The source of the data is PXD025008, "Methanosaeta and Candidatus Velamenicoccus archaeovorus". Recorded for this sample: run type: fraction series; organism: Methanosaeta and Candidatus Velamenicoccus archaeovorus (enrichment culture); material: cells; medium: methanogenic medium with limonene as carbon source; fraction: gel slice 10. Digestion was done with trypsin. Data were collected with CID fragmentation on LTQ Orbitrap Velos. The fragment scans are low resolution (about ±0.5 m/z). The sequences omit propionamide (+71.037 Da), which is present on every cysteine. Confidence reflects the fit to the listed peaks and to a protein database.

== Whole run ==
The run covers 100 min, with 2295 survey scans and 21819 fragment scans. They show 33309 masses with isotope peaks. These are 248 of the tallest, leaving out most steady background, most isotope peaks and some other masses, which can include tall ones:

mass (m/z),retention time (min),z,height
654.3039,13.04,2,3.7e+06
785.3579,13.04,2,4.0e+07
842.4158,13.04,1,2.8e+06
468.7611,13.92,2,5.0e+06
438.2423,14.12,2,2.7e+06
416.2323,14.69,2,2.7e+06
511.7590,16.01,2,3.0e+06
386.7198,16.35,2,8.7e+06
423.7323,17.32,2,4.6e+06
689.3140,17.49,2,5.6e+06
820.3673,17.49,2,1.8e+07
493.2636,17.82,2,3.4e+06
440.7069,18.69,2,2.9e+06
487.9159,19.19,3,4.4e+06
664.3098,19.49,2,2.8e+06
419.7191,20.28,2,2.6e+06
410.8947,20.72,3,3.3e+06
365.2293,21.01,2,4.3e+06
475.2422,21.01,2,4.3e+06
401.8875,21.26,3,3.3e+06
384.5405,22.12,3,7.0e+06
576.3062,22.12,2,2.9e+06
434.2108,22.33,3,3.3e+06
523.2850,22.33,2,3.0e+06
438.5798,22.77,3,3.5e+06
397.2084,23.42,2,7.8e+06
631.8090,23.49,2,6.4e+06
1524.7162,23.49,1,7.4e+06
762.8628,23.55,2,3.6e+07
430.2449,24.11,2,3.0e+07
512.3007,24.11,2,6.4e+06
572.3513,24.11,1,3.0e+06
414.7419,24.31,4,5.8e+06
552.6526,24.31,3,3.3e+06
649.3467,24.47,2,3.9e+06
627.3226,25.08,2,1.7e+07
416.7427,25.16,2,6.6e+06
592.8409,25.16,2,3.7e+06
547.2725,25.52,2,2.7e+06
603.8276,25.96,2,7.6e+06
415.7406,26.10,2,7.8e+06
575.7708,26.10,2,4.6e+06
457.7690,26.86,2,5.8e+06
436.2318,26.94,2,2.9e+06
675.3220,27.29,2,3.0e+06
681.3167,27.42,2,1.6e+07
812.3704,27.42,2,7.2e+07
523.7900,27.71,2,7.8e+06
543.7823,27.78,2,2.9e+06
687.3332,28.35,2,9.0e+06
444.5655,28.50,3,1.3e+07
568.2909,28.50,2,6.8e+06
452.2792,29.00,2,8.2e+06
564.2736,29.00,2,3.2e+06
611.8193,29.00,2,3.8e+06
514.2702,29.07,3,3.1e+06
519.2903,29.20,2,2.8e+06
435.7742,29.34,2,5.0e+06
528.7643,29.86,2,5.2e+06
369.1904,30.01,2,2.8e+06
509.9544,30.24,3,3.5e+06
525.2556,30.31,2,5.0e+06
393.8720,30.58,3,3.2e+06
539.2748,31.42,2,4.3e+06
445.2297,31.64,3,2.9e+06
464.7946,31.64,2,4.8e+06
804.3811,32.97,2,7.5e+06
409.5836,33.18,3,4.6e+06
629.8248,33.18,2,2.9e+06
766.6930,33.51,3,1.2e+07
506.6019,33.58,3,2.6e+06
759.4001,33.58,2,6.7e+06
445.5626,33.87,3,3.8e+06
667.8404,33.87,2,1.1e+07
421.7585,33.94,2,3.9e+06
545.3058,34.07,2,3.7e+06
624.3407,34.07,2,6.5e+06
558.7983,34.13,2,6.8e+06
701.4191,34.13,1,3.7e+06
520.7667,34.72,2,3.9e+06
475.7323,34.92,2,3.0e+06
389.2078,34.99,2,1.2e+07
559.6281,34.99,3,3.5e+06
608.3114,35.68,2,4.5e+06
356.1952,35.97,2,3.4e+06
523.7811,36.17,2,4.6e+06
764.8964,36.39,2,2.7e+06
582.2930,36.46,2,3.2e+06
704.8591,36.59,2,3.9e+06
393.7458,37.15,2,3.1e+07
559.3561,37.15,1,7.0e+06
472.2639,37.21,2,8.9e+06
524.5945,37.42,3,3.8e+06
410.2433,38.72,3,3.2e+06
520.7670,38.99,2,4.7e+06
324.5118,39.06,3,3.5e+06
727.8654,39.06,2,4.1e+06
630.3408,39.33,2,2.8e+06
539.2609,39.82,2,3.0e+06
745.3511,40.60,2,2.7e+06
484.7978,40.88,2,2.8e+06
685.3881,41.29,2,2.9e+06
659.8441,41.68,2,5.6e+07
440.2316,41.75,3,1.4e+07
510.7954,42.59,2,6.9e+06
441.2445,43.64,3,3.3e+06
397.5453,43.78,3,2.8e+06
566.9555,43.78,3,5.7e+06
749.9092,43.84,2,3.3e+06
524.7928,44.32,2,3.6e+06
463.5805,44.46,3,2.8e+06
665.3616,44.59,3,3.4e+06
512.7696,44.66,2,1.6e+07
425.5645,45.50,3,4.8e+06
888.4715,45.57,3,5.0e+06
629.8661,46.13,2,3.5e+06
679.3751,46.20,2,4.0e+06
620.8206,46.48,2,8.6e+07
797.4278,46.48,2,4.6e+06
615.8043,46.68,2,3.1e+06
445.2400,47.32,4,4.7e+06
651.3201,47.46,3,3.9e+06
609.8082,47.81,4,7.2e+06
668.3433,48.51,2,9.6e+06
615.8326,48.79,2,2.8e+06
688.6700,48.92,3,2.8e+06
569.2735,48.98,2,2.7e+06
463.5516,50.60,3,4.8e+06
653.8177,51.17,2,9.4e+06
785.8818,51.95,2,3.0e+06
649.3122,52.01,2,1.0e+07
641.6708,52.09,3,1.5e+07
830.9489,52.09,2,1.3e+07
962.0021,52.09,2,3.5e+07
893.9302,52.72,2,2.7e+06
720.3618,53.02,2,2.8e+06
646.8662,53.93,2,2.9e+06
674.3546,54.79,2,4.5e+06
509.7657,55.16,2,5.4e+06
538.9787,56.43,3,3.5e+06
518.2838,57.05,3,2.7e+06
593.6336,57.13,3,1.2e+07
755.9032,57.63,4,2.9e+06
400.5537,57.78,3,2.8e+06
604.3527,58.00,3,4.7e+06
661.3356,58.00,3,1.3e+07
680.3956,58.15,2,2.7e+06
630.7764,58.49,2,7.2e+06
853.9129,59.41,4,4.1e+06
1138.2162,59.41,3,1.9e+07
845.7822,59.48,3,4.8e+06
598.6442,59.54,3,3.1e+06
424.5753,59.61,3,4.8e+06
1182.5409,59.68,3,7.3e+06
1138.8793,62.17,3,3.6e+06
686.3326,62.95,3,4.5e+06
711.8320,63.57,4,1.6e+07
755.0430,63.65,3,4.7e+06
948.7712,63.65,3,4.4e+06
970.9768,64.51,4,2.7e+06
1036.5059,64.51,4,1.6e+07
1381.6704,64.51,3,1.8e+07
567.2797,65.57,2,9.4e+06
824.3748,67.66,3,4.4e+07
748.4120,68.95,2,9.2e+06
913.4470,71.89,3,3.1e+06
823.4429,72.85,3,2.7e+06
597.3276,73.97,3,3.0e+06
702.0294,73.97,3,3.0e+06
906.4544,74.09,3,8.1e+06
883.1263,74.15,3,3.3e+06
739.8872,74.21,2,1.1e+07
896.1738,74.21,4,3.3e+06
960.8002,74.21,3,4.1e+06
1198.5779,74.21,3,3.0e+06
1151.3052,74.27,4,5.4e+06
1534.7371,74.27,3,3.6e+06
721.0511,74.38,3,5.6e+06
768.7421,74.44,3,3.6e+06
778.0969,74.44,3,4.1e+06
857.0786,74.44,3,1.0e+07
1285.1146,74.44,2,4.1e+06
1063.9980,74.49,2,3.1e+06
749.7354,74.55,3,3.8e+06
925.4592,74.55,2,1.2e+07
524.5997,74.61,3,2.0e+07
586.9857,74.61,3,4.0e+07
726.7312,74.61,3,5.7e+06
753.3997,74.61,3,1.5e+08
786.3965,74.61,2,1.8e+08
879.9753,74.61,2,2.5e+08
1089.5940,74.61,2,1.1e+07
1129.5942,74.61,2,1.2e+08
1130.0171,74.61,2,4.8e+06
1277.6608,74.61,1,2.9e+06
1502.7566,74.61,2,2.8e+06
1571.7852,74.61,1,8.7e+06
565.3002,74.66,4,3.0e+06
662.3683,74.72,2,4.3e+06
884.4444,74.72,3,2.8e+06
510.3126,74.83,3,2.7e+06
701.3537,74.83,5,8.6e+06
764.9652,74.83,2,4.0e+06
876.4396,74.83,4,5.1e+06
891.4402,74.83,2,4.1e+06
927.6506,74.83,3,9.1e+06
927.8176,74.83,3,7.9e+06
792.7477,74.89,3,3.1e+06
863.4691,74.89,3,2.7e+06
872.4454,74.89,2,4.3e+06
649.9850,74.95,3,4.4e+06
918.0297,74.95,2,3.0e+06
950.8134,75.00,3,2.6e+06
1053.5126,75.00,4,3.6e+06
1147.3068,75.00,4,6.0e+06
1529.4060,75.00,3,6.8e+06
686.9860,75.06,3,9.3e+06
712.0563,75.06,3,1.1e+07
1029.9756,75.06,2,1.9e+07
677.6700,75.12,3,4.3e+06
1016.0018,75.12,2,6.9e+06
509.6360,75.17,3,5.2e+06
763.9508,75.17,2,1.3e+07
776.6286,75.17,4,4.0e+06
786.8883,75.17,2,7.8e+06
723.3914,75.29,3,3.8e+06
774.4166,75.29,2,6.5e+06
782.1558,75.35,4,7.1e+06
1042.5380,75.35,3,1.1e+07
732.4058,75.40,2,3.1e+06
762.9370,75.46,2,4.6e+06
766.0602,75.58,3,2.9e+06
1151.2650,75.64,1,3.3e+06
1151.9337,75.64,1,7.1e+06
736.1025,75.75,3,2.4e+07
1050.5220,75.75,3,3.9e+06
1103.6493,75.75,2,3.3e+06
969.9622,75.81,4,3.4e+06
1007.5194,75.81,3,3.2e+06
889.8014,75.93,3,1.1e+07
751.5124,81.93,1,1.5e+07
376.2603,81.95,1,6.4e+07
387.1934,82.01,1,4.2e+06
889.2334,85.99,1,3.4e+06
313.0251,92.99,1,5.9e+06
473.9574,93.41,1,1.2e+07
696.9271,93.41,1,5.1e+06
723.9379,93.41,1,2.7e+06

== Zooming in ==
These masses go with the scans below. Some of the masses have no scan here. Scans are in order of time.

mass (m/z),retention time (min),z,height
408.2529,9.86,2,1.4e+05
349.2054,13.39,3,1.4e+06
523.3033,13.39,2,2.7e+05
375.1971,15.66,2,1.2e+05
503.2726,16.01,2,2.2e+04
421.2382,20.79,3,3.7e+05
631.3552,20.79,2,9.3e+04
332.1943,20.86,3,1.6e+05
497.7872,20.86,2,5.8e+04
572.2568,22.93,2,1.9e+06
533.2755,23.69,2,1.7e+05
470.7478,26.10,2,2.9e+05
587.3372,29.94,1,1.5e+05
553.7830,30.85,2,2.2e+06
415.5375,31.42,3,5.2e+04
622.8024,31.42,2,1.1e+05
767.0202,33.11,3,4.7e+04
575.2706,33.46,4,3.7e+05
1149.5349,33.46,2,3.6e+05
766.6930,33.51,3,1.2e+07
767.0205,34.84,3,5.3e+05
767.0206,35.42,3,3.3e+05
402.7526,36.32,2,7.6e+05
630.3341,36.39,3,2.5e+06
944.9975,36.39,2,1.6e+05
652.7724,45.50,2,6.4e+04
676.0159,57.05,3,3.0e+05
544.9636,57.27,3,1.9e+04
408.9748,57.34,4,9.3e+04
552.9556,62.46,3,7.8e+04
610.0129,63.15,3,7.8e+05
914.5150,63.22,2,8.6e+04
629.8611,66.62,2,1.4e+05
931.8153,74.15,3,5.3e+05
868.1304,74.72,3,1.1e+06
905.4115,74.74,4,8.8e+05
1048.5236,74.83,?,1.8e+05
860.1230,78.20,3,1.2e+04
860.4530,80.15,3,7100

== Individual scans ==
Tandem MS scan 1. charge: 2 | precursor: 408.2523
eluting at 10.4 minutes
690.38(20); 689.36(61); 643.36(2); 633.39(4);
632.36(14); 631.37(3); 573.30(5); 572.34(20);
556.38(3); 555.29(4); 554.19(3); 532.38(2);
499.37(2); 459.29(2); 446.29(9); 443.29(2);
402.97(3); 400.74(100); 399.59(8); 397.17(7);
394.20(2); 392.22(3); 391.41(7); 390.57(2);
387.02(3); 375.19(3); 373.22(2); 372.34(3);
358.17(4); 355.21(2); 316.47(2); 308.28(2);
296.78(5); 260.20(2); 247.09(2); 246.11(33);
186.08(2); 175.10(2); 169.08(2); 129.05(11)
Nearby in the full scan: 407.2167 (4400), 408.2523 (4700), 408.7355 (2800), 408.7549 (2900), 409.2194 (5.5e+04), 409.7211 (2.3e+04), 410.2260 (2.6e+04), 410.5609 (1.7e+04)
Explained peaks:
ion	m/z
y3	372.34
y1-H2O	129.05
y5 or b5	572.34
Candidate: DKSIKPK
Certainty: long shot, 30%
Close rivals: GKTATLPK - long shot, 20%
The fragments do not clearly separate these candidates.

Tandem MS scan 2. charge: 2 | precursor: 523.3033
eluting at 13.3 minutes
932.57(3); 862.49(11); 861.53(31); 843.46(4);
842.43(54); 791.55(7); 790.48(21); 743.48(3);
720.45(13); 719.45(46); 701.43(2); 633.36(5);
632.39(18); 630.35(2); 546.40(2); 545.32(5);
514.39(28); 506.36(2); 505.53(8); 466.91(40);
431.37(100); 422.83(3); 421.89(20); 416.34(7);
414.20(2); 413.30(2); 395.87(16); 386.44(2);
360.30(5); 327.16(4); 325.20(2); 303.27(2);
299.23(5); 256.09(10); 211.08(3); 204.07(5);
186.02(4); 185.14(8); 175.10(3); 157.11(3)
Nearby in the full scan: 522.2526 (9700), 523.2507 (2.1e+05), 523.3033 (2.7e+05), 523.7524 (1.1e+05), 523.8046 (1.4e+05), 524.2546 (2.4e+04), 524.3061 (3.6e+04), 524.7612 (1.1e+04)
Explained peaks:
ion	m/z
y1	175.10
y2	303.27
y3	416.34
y4	545.32
y5	632.39
y6	719.45
y6²⁺	360.30
y7	790.48
y7²⁺	395.87
y8	861.53
y8²⁺	431.37
y9	932.57
y9²⁺	466.91
b2	185.14
b3	256.09
b4	327.16
b5	414.20
b7	630.35
b8	743.48
y6-H2O	701.43
a4	299.23
prec-H2O²⁺	514.39
y4 iso1	546.40
y5 iso1	633.36
y6 iso1	720.45
y7 iso1	791.55
y8 iso1	862.49
Candidate: LAAASSEIKR
Certainty: near certain, 99%

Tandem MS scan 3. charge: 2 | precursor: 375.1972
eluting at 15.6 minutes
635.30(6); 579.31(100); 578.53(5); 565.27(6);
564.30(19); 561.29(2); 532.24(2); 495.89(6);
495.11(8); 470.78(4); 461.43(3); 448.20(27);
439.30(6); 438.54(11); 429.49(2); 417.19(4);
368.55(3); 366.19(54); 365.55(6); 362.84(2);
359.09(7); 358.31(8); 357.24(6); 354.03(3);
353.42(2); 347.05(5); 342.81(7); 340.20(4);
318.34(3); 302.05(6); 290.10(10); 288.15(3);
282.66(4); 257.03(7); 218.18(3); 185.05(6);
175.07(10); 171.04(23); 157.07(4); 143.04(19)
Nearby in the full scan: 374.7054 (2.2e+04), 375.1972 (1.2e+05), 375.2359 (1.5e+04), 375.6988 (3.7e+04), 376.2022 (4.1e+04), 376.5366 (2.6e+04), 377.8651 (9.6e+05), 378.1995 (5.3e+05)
Explained peaks:
ion	m/z
y2	218.18
y3	347.05
y4	448.20
y5	579.31
y5²⁺	290.10
b2	171.04
b3	302.05
b5	532.24
y5-H2O	561.29
a2	143.04
prec-H2O²⁺	366.19
Candidate: GLMTEAK
Certainty: very likely, 95%

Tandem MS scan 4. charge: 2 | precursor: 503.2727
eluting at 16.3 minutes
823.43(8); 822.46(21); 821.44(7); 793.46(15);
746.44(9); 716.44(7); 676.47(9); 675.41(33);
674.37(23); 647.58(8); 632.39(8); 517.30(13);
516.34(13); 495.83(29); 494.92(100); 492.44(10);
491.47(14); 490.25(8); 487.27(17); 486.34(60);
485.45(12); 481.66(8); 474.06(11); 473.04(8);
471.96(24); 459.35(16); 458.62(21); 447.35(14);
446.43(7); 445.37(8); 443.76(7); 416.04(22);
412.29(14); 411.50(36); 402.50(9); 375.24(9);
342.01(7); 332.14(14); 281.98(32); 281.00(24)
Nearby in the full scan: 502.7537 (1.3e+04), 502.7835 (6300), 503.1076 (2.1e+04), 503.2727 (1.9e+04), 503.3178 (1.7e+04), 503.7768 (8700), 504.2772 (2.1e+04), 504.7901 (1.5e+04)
Explained peaks:
ion	m/z
y4	445.37
y5	516.34
y8	821.44
y8²⁺	411.50
b5	490.25
y3 or b3	332.14
y7 or b7	674.37
Candidate: LAM(+15.99)SAALANK
Certainty: near certain, 99%

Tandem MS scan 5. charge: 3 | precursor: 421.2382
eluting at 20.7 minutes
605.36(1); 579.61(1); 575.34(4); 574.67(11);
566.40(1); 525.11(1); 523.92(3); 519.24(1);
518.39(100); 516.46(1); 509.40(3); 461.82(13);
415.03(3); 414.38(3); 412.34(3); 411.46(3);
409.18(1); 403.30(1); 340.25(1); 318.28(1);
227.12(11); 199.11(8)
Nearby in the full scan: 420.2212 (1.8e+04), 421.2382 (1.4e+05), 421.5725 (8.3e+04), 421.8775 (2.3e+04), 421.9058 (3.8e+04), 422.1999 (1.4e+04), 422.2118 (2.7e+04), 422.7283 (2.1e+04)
Explained peaks:
ion	m/z
y9²⁺	461.82
y10²⁺	518.39
y11²⁺	574.67
b2	227.12
b4	411.46
y10-H2O²⁺	509.40
a2	199.11
Candidate: ILIATDGSEKSK
Certainty: very likely, 90%

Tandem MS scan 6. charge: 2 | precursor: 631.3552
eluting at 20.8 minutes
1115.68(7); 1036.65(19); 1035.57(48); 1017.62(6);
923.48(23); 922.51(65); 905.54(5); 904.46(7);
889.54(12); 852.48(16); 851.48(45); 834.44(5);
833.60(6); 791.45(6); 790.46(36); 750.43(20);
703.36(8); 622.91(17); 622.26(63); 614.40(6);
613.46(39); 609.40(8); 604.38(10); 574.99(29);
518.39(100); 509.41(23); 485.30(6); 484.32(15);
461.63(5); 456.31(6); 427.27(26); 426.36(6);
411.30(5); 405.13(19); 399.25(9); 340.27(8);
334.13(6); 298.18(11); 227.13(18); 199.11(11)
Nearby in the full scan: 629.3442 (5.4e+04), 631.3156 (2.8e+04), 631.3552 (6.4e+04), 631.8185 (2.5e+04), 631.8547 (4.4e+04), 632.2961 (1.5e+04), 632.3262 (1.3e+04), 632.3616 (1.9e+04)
Same neutral mass as scan 5, in a different charge state and at about the same time. The peaks in common include scan 5's b2, b4, y9²⁺, y10²⁺ and y11²⁺.
Explained peaks:
ion	m/z
y7	750.43
y8	851.48
y8²⁺	426.36
y9	922.51
y9²⁺	461.63
y10	1035.57
y10²⁺	518.39
y11²⁺	574.99
b2	227.13
b3	340.27
b4	411.30
b11	1115.68
y8-H2O	833.60
y9-H2O	904.46
y10-H2O	1017.62
y10-H2O²⁺	509.41
b6-H2O	609.40
a2	199.11
a5	484.32
prec-H2O²⁺	622.26
y8 iso1	852.48
y9 iso1	923.48
y10 iso1	1036.65
Candidate: ILIATDGSEKSK
Certainty: near certain, 99%

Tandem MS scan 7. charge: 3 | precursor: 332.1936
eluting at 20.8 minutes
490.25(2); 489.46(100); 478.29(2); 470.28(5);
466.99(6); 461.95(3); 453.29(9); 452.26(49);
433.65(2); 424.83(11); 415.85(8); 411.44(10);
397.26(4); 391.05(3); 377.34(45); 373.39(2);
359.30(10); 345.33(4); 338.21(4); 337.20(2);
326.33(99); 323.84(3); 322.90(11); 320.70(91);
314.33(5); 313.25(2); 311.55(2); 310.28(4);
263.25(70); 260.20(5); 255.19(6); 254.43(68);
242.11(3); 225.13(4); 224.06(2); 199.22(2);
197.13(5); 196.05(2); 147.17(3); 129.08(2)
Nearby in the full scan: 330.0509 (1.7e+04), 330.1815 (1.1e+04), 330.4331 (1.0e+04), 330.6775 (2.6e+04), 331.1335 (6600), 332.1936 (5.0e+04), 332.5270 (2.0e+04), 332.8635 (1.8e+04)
Explained peaks:
ion	m/z
y1	147.17
y2	260.20
y3	397.26
y4²⁺	263.25
y5²⁺	320.70
y6²⁺	377.34
b4	470.28
b6-H2O²⁺	359.30
b7²⁺ or y7-H2O²⁺	424.83
prec-H2O³⁺	326.33
Candidate: QIIDQHLK
Certainty: near certain, 99%

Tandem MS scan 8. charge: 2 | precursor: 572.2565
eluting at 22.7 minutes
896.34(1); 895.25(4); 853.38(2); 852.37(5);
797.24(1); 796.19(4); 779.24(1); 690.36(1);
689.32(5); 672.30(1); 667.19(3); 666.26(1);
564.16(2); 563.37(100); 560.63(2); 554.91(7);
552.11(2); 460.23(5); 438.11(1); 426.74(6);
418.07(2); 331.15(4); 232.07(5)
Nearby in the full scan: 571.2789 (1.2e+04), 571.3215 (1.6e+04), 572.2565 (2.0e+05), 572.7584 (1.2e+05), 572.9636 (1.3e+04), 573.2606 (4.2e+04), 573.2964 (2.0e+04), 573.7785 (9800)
Explained peaks:
ion	m/z
y2	232.07
y3	331.15
y4	460.23
y6	689.32
y7	852.37
y7²⁺	426.74
b3-NH3	438.11
b5-H2O	666.26
b5-NH3	667.19
b6-NH3	796.19
b7-NH3	895.25
prec-H2O²⁺	563.37
y6 iso1	690.36
b6-NH3 iso1	797.24
y7 iso1	853.38
b7-NH3 iso1	896.34
Candidate: QYYNDEVGR
Certainty: near certain, 99%

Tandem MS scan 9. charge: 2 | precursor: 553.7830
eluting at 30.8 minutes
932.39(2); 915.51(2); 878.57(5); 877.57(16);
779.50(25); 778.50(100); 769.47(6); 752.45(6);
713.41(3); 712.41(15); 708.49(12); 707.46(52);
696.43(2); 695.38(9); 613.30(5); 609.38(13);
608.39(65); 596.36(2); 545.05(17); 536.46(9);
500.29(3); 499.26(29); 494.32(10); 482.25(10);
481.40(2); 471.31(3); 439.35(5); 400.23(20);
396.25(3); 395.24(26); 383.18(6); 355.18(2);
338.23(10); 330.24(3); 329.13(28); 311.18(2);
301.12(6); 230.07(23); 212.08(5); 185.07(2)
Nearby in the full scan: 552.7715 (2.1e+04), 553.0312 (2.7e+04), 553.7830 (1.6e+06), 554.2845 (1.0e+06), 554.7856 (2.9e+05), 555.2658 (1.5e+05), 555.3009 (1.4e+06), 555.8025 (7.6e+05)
Explained peaks:
ion	m/z
y2	338.23
y3	395.24
y4	494.32
y5	608.39
y6	707.46
y7	778.50
y8	877.57
y8²⁺	439.35
b2	230.07
b3	329.13
b4	400.23
b5	499.26
b6	613.30
b7	712.41
b8	769.47
b9	932.39
b2-H2O	212.08
b3-H2O	311.18
b4-NH3	383.18
b5-H2O	481.40
b5-NH3	482.25
b6-NH3	596.36
b7-NH3	695.38
b8-NH3	752.45
b9-NH3	915.51
a3	301.12
a5	471.31
prec-H2O²⁺	545.05
y3 iso1	396.25
b5 iso1	500.29
y5 iso1	609.38
b7-NH3 iso1	696.43
y6 iso1	708.49
b7 iso1	713.41
y7 iso1	779.50
y8 iso1	878.57
Candidate: DNVAVNVGYR
Certainty: near certain, 99%

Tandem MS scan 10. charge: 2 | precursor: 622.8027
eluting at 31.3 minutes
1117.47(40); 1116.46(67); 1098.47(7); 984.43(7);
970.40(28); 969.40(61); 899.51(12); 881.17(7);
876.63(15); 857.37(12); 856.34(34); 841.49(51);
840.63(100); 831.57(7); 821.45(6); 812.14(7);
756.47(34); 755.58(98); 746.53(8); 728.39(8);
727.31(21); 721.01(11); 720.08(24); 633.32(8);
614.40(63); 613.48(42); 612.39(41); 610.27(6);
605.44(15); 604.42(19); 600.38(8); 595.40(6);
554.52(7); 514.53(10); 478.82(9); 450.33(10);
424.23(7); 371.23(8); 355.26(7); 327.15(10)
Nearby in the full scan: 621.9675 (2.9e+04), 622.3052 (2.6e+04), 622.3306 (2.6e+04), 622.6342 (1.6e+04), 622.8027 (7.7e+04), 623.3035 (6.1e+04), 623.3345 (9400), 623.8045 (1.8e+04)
Explained peaks:
ion	m/z
y4	424.23
y6	612.39
y7	727.31
y8	856.34
y9	969.40
y10	1116.46
b5	633.32
b7	821.45
b8	984.43
y7-H2O²⁺	355.26
b3-H2O	371.23
prec-H2O²⁺	613.48
y7 iso1	728.39
y8 iso1	857.37
y9 iso1	970.40
y10 iso1	1117.47
Candidate: KFIEDGMYGGK
Certainty: near certain, 99%

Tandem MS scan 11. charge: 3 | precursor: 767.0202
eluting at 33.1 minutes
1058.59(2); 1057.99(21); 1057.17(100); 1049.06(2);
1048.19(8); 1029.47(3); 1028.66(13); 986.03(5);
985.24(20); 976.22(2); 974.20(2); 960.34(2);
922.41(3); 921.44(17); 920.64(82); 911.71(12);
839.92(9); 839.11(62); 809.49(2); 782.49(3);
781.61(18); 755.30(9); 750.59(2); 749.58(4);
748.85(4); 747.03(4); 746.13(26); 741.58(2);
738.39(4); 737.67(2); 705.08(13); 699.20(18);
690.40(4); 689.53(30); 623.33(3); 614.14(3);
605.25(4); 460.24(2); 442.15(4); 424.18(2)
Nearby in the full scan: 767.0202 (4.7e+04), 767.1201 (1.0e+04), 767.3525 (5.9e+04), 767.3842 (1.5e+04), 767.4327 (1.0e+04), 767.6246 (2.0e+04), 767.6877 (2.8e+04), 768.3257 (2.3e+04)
Explained peaks:
ion	m/z
y11²⁺	689.53
y12²⁺	746.13
y13²⁺	781.61
y14²⁺	839.11
y15²⁺	920.64
y16²⁺	985.24
y17²⁺	1028.66
y18²⁺	1057.17
y18³⁺	705.08
b5	460.24
b6	623.33
b7	738.39
b8	809.49
y15-H2O²⁺	911.71
y18-H2O³⁺	699.20
b5-H2O	442.15
b6-H2O	605.25
Candidate: SVGSEYN(+0.98)ALPNAEEKQNYER
Certainty: likely, 75%
Close rivals: SVGSEYNALPNAEEKQN(+0.98)YER - long shot, 5%
These differ only in where the modification sits.

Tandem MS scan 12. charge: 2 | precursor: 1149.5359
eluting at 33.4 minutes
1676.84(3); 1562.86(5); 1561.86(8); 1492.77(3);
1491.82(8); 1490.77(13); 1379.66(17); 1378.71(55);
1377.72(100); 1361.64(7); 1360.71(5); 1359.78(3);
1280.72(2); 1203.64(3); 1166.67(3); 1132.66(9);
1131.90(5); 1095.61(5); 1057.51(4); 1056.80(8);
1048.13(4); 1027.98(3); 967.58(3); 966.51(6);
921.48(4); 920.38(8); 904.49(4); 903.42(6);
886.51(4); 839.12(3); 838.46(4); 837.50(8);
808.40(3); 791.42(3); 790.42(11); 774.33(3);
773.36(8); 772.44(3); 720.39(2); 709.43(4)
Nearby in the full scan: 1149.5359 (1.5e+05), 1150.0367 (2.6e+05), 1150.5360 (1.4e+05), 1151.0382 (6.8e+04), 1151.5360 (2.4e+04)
Explained peaks:
ion	m/z
y6	837.50
y7	966.51
y8	1095.61
y9	1166.67
y10	1280.72
y11	1377.72
y12	1490.77
y17²⁺	1027.98
y18²⁺	1056.80
b8	808.40
b9	921.48
b11	1132.66
b12	1203.64
y11-H2O	1359.78
y11-NH3	1360.71
b7-NH3	720.39
b8-H2O	790.42
b9-H2O	903.42
y7 iso1	967.58
y11 iso1	1378.71
y12 iso1	1491.82
Candidate: SVGSEYNALPNAEEKQNYER
Certainty: near certain, 99%

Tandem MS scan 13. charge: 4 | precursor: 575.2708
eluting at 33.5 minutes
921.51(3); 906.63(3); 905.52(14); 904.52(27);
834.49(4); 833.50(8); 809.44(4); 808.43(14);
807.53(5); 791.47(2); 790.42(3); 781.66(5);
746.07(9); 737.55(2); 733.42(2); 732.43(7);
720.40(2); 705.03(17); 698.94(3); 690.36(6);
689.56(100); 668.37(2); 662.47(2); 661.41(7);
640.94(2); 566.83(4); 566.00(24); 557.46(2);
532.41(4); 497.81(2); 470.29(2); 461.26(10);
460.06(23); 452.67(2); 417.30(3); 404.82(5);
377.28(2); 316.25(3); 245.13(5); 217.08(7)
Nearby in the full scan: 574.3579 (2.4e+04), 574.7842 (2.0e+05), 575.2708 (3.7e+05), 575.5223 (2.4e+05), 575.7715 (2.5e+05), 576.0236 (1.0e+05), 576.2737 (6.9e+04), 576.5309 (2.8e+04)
Explained peaks:
ion	m/z
y10²⁺	640.94
y11²⁺	689.56
y12²⁺	746.07
y13²⁺	781.66
y18³⁺	705.03
b8	808.43
b9	921.51
b7-NH3	720.40
b8-H2O	790.42
b9-NH3	904.52
b5 or y11³⁺	460.06
b8-H2O iso1	791.47
b8 iso1	809.44
b9-NH3 iso1	905.52
Candidate: SVGSEYNALPNAEEKQNYER
Certainty: very likely, 90%

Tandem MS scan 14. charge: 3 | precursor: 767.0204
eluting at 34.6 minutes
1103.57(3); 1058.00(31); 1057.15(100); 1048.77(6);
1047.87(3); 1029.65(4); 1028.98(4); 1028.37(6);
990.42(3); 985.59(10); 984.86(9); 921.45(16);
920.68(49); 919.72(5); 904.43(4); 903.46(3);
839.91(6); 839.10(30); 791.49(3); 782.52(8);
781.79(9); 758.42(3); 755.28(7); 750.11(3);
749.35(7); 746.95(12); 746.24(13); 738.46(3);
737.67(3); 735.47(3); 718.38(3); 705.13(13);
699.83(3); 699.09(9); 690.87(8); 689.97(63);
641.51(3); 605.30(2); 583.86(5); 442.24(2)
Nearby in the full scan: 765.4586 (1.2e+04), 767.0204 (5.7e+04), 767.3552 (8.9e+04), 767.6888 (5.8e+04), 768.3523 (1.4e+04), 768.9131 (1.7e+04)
Compared with scan 13, the neutral mass is about 0.99 Da heavier. The peaks in common include that scan's y11²⁺, y12²⁺, y13²⁺ and y18³⁺.
Explained peaks:
ion	m/z
y9²⁺	583.86
y10²⁺	641.51
y11²⁺	689.97
y12²⁺	746.24
y13²⁺	781.79
y14²⁺	839.10
y15²⁺	920.68
y16²⁺	984.86
y17²⁺	1028.37
y18²⁺	1057.15
y18³⁺	705.13
y18-H2O³⁺	699.09
b5-H2O	442.24
b6-H2O	605.30
b9-H2O	903.46
b9-NH3	904.43
Candidate: SVGSEYNALPN(+0.98)AEEKQNYER
Certainty: likely, 70%
Close rivals: SVGSEYNALPNAEEKQN(+0.98)YER - long shot, 20%; SVGSEYNALPNAEEKQ(+0.98)NYER - long shot, 10%
These differ only in where the modification sits.

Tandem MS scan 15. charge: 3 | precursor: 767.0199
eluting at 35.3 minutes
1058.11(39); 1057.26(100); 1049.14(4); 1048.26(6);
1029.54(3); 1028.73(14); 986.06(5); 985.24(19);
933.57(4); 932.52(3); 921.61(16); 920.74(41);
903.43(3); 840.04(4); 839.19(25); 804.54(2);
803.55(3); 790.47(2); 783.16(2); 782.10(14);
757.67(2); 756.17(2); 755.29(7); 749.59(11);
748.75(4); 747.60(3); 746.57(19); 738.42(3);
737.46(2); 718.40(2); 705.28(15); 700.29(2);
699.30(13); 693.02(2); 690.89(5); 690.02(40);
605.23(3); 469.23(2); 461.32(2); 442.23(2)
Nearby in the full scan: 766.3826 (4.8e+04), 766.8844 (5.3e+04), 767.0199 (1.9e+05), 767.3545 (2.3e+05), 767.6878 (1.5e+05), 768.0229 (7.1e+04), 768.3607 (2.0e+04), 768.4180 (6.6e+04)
Explained peaks:
ion	m/z
y11²⁺	690.02
y12²⁺	746.57
y13²⁺	782.10
y14²⁺	839.19
y15²⁺	920.74
y16²⁺	985.24
y17²⁺	1028.73
y18²⁺	1057.26
y18³⁺	705.28
b6-H2O	605.23
b9-H2O	903.43
Candidate: SVGSEYNALPNAEEKQN(+0.98)YER
Certainty: long shot, 35%
Close rivals: SVGSEYNALPN(+0.98)AEEKQNYER - long shot, 35%; SVGSEYNALPNAEEKQ(+0.98)NYER - long shot, 15%
These differ only in where the modification sits.

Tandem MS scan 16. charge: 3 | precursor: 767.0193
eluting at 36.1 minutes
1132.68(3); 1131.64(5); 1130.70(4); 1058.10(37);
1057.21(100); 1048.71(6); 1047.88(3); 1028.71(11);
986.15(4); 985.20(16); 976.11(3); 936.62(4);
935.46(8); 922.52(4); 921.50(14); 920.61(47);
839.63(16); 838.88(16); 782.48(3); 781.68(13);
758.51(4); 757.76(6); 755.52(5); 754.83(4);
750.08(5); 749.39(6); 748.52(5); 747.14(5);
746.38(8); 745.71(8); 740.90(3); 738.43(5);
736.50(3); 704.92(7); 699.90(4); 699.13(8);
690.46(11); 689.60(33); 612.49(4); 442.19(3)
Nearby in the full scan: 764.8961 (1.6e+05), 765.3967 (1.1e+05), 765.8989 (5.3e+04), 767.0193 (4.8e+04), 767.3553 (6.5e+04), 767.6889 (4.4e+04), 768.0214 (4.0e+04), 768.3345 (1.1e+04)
Explained peaks:
ion	m/z
y11²⁺	689.60
y13²⁺	781.68
y14²⁺	838.88
y15²⁺	920.61
y16²⁺	985.20
y17²⁺	1028.71
y18²⁺	1057.21
b7	738.43
y18-H2O³⁺	699.13
b5-H2O	442.19
Candidate: SVGSEYN(+0.98)ALPNAEEKQNYER
Certainty: long shot, 35%
Close rivals: SVGSEYNALPN(+0.98)AEEKQNYER - long shot, 35%; SVGSEYNALPNAEEKQN(+0.98)YER - long shot, 10%
These differ only in where the modification sits.

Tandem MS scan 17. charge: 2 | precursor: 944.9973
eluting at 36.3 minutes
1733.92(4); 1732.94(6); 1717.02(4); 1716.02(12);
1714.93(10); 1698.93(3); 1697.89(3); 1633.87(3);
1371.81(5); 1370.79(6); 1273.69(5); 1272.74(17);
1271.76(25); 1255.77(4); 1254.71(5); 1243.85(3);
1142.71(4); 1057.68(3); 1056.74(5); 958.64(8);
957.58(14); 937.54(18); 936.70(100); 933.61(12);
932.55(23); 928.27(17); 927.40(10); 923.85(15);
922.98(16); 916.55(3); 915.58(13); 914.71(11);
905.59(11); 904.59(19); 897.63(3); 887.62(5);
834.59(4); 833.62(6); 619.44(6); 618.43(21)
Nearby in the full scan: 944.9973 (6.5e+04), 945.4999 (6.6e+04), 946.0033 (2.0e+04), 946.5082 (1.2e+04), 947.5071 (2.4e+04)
Explained peaks:
ion	m/z
y5	618.43
y8	957.58
y9	1056.74
y15	1633.87
y16	1732.94
b8	833.62
b9	932.55
b11	1142.71
b12	1271.76
b13	1370.79
b16	1714.93
b9-NH3	915.58
b12-NH3	1254.71
b16-NH3	1697.89
a9	904.59
a12	1243.85
y5 iso1	619.44
b8 iso1	834.59
b9-NH3 iso1	916.55
b9 iso1	933.61
y8 iso1	958.64
y9 iso1	1057.68
b12-NH3 iso1	1255.77
b12 iso1	1272.74
b13 iso1	1371.81
b16-NH3 iso1	1698.93
b16 iso1	1716.02
y16 iso1	1733.92
Candidate: RVGGATYQVPIEVSQER
Certainty: near certain, 99%

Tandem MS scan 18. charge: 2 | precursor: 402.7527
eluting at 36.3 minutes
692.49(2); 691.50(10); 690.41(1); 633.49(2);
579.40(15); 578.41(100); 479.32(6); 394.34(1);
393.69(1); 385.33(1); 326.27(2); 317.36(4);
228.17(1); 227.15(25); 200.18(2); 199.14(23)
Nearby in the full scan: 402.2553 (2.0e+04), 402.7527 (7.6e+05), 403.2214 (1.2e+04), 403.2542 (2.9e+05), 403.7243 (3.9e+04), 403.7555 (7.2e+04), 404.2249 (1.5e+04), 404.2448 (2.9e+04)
Explained peaks:
ion	m/z
y4	479.32
y5	578.41
y6	691.50
b2	227.15
b3	326.27
a2	199.14
y5 iso1	579.40
y6 iso1	692.49
Candidate: ILVNFAK
Certainty: near certain, 99%

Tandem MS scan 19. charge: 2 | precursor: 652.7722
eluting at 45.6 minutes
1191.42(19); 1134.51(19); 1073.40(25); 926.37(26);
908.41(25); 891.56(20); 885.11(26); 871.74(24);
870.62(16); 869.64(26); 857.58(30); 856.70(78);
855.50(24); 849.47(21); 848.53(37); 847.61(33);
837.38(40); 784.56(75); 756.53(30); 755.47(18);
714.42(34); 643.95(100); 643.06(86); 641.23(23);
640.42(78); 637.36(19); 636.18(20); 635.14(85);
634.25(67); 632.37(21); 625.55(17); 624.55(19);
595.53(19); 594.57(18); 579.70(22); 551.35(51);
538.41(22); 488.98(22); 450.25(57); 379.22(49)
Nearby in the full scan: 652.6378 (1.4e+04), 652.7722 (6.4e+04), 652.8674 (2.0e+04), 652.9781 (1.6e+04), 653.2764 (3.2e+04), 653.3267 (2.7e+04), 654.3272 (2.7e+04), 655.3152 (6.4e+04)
Explained peaks: no ion series assigned
Candidate: unassigned

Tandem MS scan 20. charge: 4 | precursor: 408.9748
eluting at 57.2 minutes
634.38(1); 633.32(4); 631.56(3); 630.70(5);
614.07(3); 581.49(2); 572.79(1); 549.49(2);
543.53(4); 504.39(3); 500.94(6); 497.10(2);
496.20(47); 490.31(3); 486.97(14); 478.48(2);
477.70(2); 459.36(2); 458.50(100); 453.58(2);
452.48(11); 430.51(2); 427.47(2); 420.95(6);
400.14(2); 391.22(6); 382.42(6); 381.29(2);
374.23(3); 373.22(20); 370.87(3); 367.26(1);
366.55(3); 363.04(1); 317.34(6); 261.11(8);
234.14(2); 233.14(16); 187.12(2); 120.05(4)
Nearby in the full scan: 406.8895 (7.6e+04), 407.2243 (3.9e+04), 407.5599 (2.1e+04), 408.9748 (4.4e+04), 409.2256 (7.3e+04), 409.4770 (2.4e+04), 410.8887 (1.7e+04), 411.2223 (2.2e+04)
Explained peaks:
ion	m/z
y3	373.22
y5	633.32
y8²⁺	504.39
y11³⁺	458.50
y12³⁺	496.20
b2	261.11
b8²⁺	500.94
b9²⁺	549.49
y11-H2O³⁺	452.48
a2	233.14
y5 iso1	634.38
Candidate: FLLDHFKVPYPEK
Certainty: near certain, 99%

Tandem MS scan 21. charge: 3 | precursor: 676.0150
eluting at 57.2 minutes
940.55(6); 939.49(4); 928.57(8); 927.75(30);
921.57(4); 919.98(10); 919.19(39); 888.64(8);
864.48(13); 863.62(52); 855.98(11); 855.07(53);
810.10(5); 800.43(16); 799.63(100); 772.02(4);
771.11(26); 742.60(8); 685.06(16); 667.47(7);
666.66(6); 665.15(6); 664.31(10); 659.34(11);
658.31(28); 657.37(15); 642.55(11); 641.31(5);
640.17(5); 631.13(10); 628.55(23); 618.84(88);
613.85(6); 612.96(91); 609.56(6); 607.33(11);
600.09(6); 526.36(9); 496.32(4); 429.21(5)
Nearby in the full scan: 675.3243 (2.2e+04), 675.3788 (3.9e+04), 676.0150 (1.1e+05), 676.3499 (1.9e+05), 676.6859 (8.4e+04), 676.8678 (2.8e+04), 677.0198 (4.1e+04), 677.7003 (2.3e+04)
Explained peaks:
ion	m/z
y9²⁺	526.36
y10²⁺	600.09
y11²⁺	628.55
y12²⁺	685.06
y13²⁺	742.60
y14²⁺	771.11
y15²⁺	799.63
y16²⁺	863.62
y17²⁺	927.75
y17³⁺	618.84
y18³⁺	642.55
b4	429.21
b7	658.31
b18²⁺	940.55
b7-H2O	640.17
b7 iso1	659.34
Candidate: TAQQGGDLGFHQNLADLIK
Certainty: near certain, 99%

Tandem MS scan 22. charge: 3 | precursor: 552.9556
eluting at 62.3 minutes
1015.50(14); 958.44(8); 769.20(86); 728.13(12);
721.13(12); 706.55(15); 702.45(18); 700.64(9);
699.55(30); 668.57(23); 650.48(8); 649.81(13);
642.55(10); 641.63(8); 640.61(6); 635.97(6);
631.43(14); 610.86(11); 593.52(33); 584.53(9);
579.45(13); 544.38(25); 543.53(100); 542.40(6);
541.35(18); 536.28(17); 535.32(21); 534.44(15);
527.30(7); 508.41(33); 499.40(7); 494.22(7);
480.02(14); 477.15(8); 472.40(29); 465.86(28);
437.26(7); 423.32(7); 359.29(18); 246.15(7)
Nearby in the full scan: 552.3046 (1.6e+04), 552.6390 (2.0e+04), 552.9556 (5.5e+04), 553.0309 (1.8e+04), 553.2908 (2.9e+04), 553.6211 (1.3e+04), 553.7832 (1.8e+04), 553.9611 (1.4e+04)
Explained peaks:
ion	m/z
y2	246.15
y3	359.29
y4	472.40
y5	543.53
y6	642.55
y7	699.55
y12²⁺	610.86
y13²⁺	668.57
b3	437.26
b7²⁺	423.32
b8	958.44
b8²⁺	480.02
b9	1015.50
b9²⁺	508.41
b11²⁺	593.52
b12²⁺	649.81
b13²⁺	706.55
b9-H2O²⁺	499.40
b11-H2O²⁺	584.53
y5 iso1	544.38
y7 iso1	700.64
Candidate: CFDVHDGLGVALLAR
Certainty: near certain, 99%

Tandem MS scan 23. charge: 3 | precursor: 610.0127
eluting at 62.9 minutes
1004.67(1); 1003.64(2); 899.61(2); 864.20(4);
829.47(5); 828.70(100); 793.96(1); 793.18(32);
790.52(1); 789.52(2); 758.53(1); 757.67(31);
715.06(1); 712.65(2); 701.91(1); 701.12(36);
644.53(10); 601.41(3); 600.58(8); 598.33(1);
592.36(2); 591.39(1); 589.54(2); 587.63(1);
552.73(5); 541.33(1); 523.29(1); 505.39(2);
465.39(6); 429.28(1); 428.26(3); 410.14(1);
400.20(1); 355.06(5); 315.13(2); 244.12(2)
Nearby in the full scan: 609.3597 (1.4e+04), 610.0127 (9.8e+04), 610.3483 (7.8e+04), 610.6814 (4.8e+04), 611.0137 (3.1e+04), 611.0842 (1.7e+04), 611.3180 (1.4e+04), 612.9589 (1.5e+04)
Explained peaks:
ion	m/z
y8²⁺	465.39
y11²⁺	644.53
y12²⁺	701.12
y13²⁺	757.67
y13³⁺	505.39
y14²⁺	793.18
y15²⁺	828.70
y15³⁺	552.73
y16²⁺	864.20
b3	244.12
b4	315.13
b5	428.26
b5 iso1	429.28
Candidate: TAAAILNMLSEKPEVLK
Certainty: near certain, 99%

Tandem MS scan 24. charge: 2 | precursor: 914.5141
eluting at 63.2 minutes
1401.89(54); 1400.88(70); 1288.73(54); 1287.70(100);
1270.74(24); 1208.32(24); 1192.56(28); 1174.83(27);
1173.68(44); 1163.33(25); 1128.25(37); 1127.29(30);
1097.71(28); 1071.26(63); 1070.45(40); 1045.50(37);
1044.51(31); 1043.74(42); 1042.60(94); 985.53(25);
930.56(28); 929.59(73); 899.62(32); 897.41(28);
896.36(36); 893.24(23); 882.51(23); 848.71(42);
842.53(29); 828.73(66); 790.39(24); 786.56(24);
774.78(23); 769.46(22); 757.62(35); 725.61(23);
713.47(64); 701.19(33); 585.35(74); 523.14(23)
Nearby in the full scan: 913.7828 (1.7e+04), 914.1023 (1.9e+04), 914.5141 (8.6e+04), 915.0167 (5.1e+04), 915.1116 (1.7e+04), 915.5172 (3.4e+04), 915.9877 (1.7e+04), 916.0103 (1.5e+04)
Same neutral mass as scan 23, at another charge and at about the same time. Recurring here: scan 23's y12²⁺, y13²⁺ and y15²⁺.
Explained peaks:
ion	m/z
y5	585.35
y6	713.47
y7	842.53
y8	929.59
y9	1042.60
y10	1173.68
y11	1287.70
y12	1400.88
y12²⁺	701.19
y13²⁺	757.62
y15²⁺	828.73
b8	786.56
b9	899.62
y11-NH3	1270.74
b8-NH3	769.46
b9-NH3	882.51
b11-H2O	1097.71
y8 iso1	930.56
y9 iso1	1043.74
y10 iso1	1174.83
y11 iso1	1288.73
y12 iso1	1401.89
Candidate: TAAAILNMLSEKPEVLK
Certainty: near certain, 99%

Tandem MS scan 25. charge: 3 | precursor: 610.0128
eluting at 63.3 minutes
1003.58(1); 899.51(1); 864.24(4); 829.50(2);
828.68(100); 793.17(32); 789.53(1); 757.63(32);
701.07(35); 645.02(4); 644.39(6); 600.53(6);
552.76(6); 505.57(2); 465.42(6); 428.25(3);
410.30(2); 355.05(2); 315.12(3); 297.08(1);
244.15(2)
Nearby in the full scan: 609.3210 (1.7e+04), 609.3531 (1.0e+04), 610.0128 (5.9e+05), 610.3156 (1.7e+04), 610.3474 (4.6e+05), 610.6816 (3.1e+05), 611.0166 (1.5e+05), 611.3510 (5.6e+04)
Same precursor as scan 23 and at about the same time. Recurring here: that scan's y8²⁺, y11²⁺, y12²⁺, y13²⁺, y14²⁺, y15²⁺, y15³⁺ and y16²⁺.
Explained peaks:
ion	m/z
y8²⁺	465.42
y11²⁺	644.39
y12²⁺	701.07
y13²⁺	757.63
y14²⁺	793.17
y15²⁺	828.68
y15³⁺	552.76
y16²⁺	864.24
b3	244.15
b4	315.12
b5	428.25
b9	899.51
Candidate: TAAAILNMLSEKPEVLK
Certainty: very likely, 90%

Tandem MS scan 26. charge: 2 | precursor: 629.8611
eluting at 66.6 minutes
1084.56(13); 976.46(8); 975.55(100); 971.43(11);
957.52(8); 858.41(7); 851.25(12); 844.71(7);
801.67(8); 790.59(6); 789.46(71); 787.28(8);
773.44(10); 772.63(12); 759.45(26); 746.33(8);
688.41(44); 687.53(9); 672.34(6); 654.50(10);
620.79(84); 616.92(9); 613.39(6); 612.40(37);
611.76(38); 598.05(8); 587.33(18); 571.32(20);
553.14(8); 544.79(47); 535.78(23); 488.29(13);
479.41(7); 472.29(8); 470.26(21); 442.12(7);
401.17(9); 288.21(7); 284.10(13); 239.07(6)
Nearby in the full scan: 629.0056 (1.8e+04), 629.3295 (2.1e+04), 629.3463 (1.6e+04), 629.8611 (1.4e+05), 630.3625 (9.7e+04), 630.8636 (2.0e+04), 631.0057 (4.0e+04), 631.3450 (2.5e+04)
Explained peaks:
ion	m/z
y2	288.21
y3	401.17
y4	472.29
y5	587.33
y6	688.41
y7	789.46
y8	975.55
y8²⁺	488.29
y9²⁺	544.79
b3	284.10
b4	470.26
b5	571.32
b6	672.34
b7	787.28
b8	858.41
b9	971.43
b10	1084.56
y8-H2O	957.52
y8-H2O²⁺	479.41
y9-H2O²⁺	535.78
a4	442.12
prec-H2O²⁺	620.79
y7 iso1	790.59
y8 iso1	976.46
Candidate: GLIWTTDALLR
Certainty: near certain, 99%

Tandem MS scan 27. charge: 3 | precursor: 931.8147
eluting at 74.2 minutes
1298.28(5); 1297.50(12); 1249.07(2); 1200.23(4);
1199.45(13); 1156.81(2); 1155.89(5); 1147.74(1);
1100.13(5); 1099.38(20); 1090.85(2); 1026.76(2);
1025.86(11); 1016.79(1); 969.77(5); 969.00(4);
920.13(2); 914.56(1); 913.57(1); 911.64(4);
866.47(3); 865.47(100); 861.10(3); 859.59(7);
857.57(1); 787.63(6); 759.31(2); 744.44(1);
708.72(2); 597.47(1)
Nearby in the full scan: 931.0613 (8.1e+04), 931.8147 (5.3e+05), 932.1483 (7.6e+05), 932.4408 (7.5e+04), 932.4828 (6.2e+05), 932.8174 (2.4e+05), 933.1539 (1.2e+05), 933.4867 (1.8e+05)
Explained peaks:
ion	m/z
y15²⁺	787.63
y16²⁺	861.10
y17²⁺	911.64
y18²⁺	969.00
y19²⁺	1025.86
y20²⁺	1099.38
y21²⁺	1155.89
y22²⁺	1199.45
y24²⁺	1297.50
y24³⁺	865.47
Candidate: AEPVSLFIDTFGTGQASDEKIELAVR
Certainty: very likely, 90%

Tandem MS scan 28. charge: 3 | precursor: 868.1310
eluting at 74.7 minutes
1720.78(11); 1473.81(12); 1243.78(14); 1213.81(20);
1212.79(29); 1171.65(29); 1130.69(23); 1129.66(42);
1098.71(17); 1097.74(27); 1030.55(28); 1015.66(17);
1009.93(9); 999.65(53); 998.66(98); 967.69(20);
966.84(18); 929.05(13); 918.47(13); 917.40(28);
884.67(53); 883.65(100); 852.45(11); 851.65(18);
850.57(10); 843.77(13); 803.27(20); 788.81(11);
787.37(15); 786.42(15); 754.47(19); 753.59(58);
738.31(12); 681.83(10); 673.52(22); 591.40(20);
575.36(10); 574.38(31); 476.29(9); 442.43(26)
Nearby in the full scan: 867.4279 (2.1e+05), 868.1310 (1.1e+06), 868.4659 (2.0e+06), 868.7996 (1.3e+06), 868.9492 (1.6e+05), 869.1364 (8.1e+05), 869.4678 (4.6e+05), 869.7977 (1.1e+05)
Explained peaks:
ion	m/z
y5	574.38
y6	673.52
y8	883.65
y8²⁺	442.43
y9	998.66
y10	1097.74
y11	1212.79
y13	1473.81
y15²⁺	843.77
b5	591.40
b7	917.40
b8	1030.55
b9	1129.66
b10	1243.78
b12²⁺	753.59
b13²⁺	803.27
b14-H2O²⁺	851.65
y5 iso1	575.36
y8 iso1	884.67
b7 iso1	918.47
y9 iso1	999.65
y10 iso1	1098.71
b9 iso1	1130.69
y11 iso1	1213.81
Candidate: YKEGLYYLVNFDVDPLVVNTLK
Certainty: near certain, 99%

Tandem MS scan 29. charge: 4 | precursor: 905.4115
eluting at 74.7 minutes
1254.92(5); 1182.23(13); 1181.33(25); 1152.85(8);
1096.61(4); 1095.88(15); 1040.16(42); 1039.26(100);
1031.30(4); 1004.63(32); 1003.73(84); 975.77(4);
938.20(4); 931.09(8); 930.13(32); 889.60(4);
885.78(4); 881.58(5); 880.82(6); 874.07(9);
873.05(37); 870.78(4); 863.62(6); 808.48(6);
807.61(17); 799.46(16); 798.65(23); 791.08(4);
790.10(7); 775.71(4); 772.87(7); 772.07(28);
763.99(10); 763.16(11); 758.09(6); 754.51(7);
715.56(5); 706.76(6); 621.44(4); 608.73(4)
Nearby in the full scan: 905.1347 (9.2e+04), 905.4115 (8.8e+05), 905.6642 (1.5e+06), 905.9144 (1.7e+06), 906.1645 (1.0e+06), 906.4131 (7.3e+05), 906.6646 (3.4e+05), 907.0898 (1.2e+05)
Explained peaks:
ion	m/z
y16²⁺	873.05
y17²⁺	930.13
y18²⁺	1003.73
y19²⁺	1039.26
y20²⁺	1095.88
y22²⁺	1181.33
b13²⁺	772.07
b14²⁺	807.61
b16²⁺	938.20
y21²⁺ or y31³⁺	1152.85
Candidate: YYHVNADM(+15.99)TFGNLAFNPDDYHAAVDEVIAAMK
Certainty: very likely, 90%

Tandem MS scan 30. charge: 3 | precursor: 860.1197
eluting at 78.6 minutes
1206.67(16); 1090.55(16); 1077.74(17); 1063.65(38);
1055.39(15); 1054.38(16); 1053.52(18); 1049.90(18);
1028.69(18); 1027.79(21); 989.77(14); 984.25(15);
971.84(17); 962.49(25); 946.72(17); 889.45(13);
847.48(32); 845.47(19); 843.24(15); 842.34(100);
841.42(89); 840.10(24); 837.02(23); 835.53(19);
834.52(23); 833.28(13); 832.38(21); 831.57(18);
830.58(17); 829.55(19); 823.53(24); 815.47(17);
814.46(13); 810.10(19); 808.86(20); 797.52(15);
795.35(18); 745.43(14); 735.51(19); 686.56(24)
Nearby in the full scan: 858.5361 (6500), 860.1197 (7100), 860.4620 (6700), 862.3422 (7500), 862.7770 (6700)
Explained peaks:
ion	m/z
y7	735.51
y8	834.52
y11	1090.55
y14²⁺	686.56
b9	1077.74
b10	1206.67
b15²⁺	837.02
b18²⁺	971.84
b20²⁺	1063.65
y10 or b18-H2O²⁺	962.49
Candidate: WVEIDASLYEPIAQGAVVLAYAAK at M+1
Certainty: toss-up, 50%
Close rivals: WVEIDASLYEPIAQ(+0.98)GAVVLAYAAK - long shot, 35%
Deamidation and a 13C precursor both add about 1 Da.

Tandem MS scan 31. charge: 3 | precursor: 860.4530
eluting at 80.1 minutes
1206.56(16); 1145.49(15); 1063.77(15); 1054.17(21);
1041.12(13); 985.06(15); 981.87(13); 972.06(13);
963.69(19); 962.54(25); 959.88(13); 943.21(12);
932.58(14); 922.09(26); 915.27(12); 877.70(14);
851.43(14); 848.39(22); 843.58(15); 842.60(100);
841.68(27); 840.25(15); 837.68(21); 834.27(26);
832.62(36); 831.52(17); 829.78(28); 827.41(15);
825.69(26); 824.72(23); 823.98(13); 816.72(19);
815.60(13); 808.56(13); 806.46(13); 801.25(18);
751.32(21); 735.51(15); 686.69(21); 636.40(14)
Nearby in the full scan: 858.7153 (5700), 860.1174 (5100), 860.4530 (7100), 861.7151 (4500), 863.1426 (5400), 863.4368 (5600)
Explained peaks:
ion	m/z
y6	636.40
y7	735.51
y10	962.54
y15²⁺	751.32
y16²⁺	832.62
b7	801.25
b10	1206.56
b15²⁺	837.68
b18²⁺	972.06
y10 iso1	963.69
Candidate: WVEIDASLYEPIAQ(+0.98)GAVVLAYAAK at M+1
Certainty: likely, 80%
Close rivals: WVEIDASLYEPIAQGAVVLAYAAK at M+2 - long shot, 5%
Deamidation and a 13C precursor both add about 1 Da.

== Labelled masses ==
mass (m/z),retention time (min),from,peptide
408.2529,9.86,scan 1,DKSIKPK (only a guess)
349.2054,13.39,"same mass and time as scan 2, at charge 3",LAAASSEIKR
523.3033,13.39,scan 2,LAAASSEIKR
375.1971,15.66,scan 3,GLMTEAK
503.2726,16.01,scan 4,LAM(+15.99)SAALANK
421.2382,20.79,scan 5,ILIATDGSEKSK
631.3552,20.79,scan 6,ILIATDGSEKSK
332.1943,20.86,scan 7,QIIDQHLK
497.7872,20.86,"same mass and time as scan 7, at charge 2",QIIDQHLK
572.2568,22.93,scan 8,QYYNDEVGR
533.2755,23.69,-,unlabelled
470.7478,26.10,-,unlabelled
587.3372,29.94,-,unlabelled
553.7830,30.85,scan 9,DNVAVNVGYR
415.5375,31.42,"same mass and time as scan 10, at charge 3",KFIEDGMYGGK
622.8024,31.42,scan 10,KFIEDGMYGGK
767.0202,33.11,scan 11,SVGSEYN(+0.98)ALPNAEEKQNYER (uncertain)
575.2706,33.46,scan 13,SVGSEYNALPNAEEKQNYER
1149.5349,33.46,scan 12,SVGSEYNALPNAEEKQNYER
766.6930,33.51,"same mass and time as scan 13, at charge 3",SVGSEYNALPNAEEKQNYER
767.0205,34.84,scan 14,SVGSEYNALPN(+0.98)AEEKQNYER (site uncertain)
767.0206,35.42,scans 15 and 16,SVGSEYNALPNAEEKQN(+0.98)YER (site uncertain)
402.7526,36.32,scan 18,ILVNFAK
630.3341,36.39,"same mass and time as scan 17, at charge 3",RVGGATYQVPIEVSQER
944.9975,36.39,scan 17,RVGGATYQVPIEVSQER
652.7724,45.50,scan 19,unlabelled
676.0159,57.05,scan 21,TAQQGGDLGFHQNLADLIK
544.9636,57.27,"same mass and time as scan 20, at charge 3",FLLDHFKVPYPEK
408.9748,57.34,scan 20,FLLDHFKVPYPEK
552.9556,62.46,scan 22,CFDVHDGLGVALLAR
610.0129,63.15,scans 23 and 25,TAAAILNMLSEKPEVLK
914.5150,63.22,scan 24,TAAAILNMLSEKPEVLK
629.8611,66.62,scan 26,GLIWTTDALLR
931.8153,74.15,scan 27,AEPVSLFIDTFGTGQASDEKIELAVR
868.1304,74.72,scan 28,YKEGLYYLVNFDVDPLVVNTLK
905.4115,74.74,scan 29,YYHVNADM(+15.99)TFGNLAFNPDDYHAAVDEVIAAMK
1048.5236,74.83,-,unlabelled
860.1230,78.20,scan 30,WVEIDASLYEPIAQGAVVLAYAAK at M+1 (uncertain)
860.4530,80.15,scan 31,WVEIDASLYEPIAQ(+0.98)GAVVLAYAAK at M+1 (uncertain)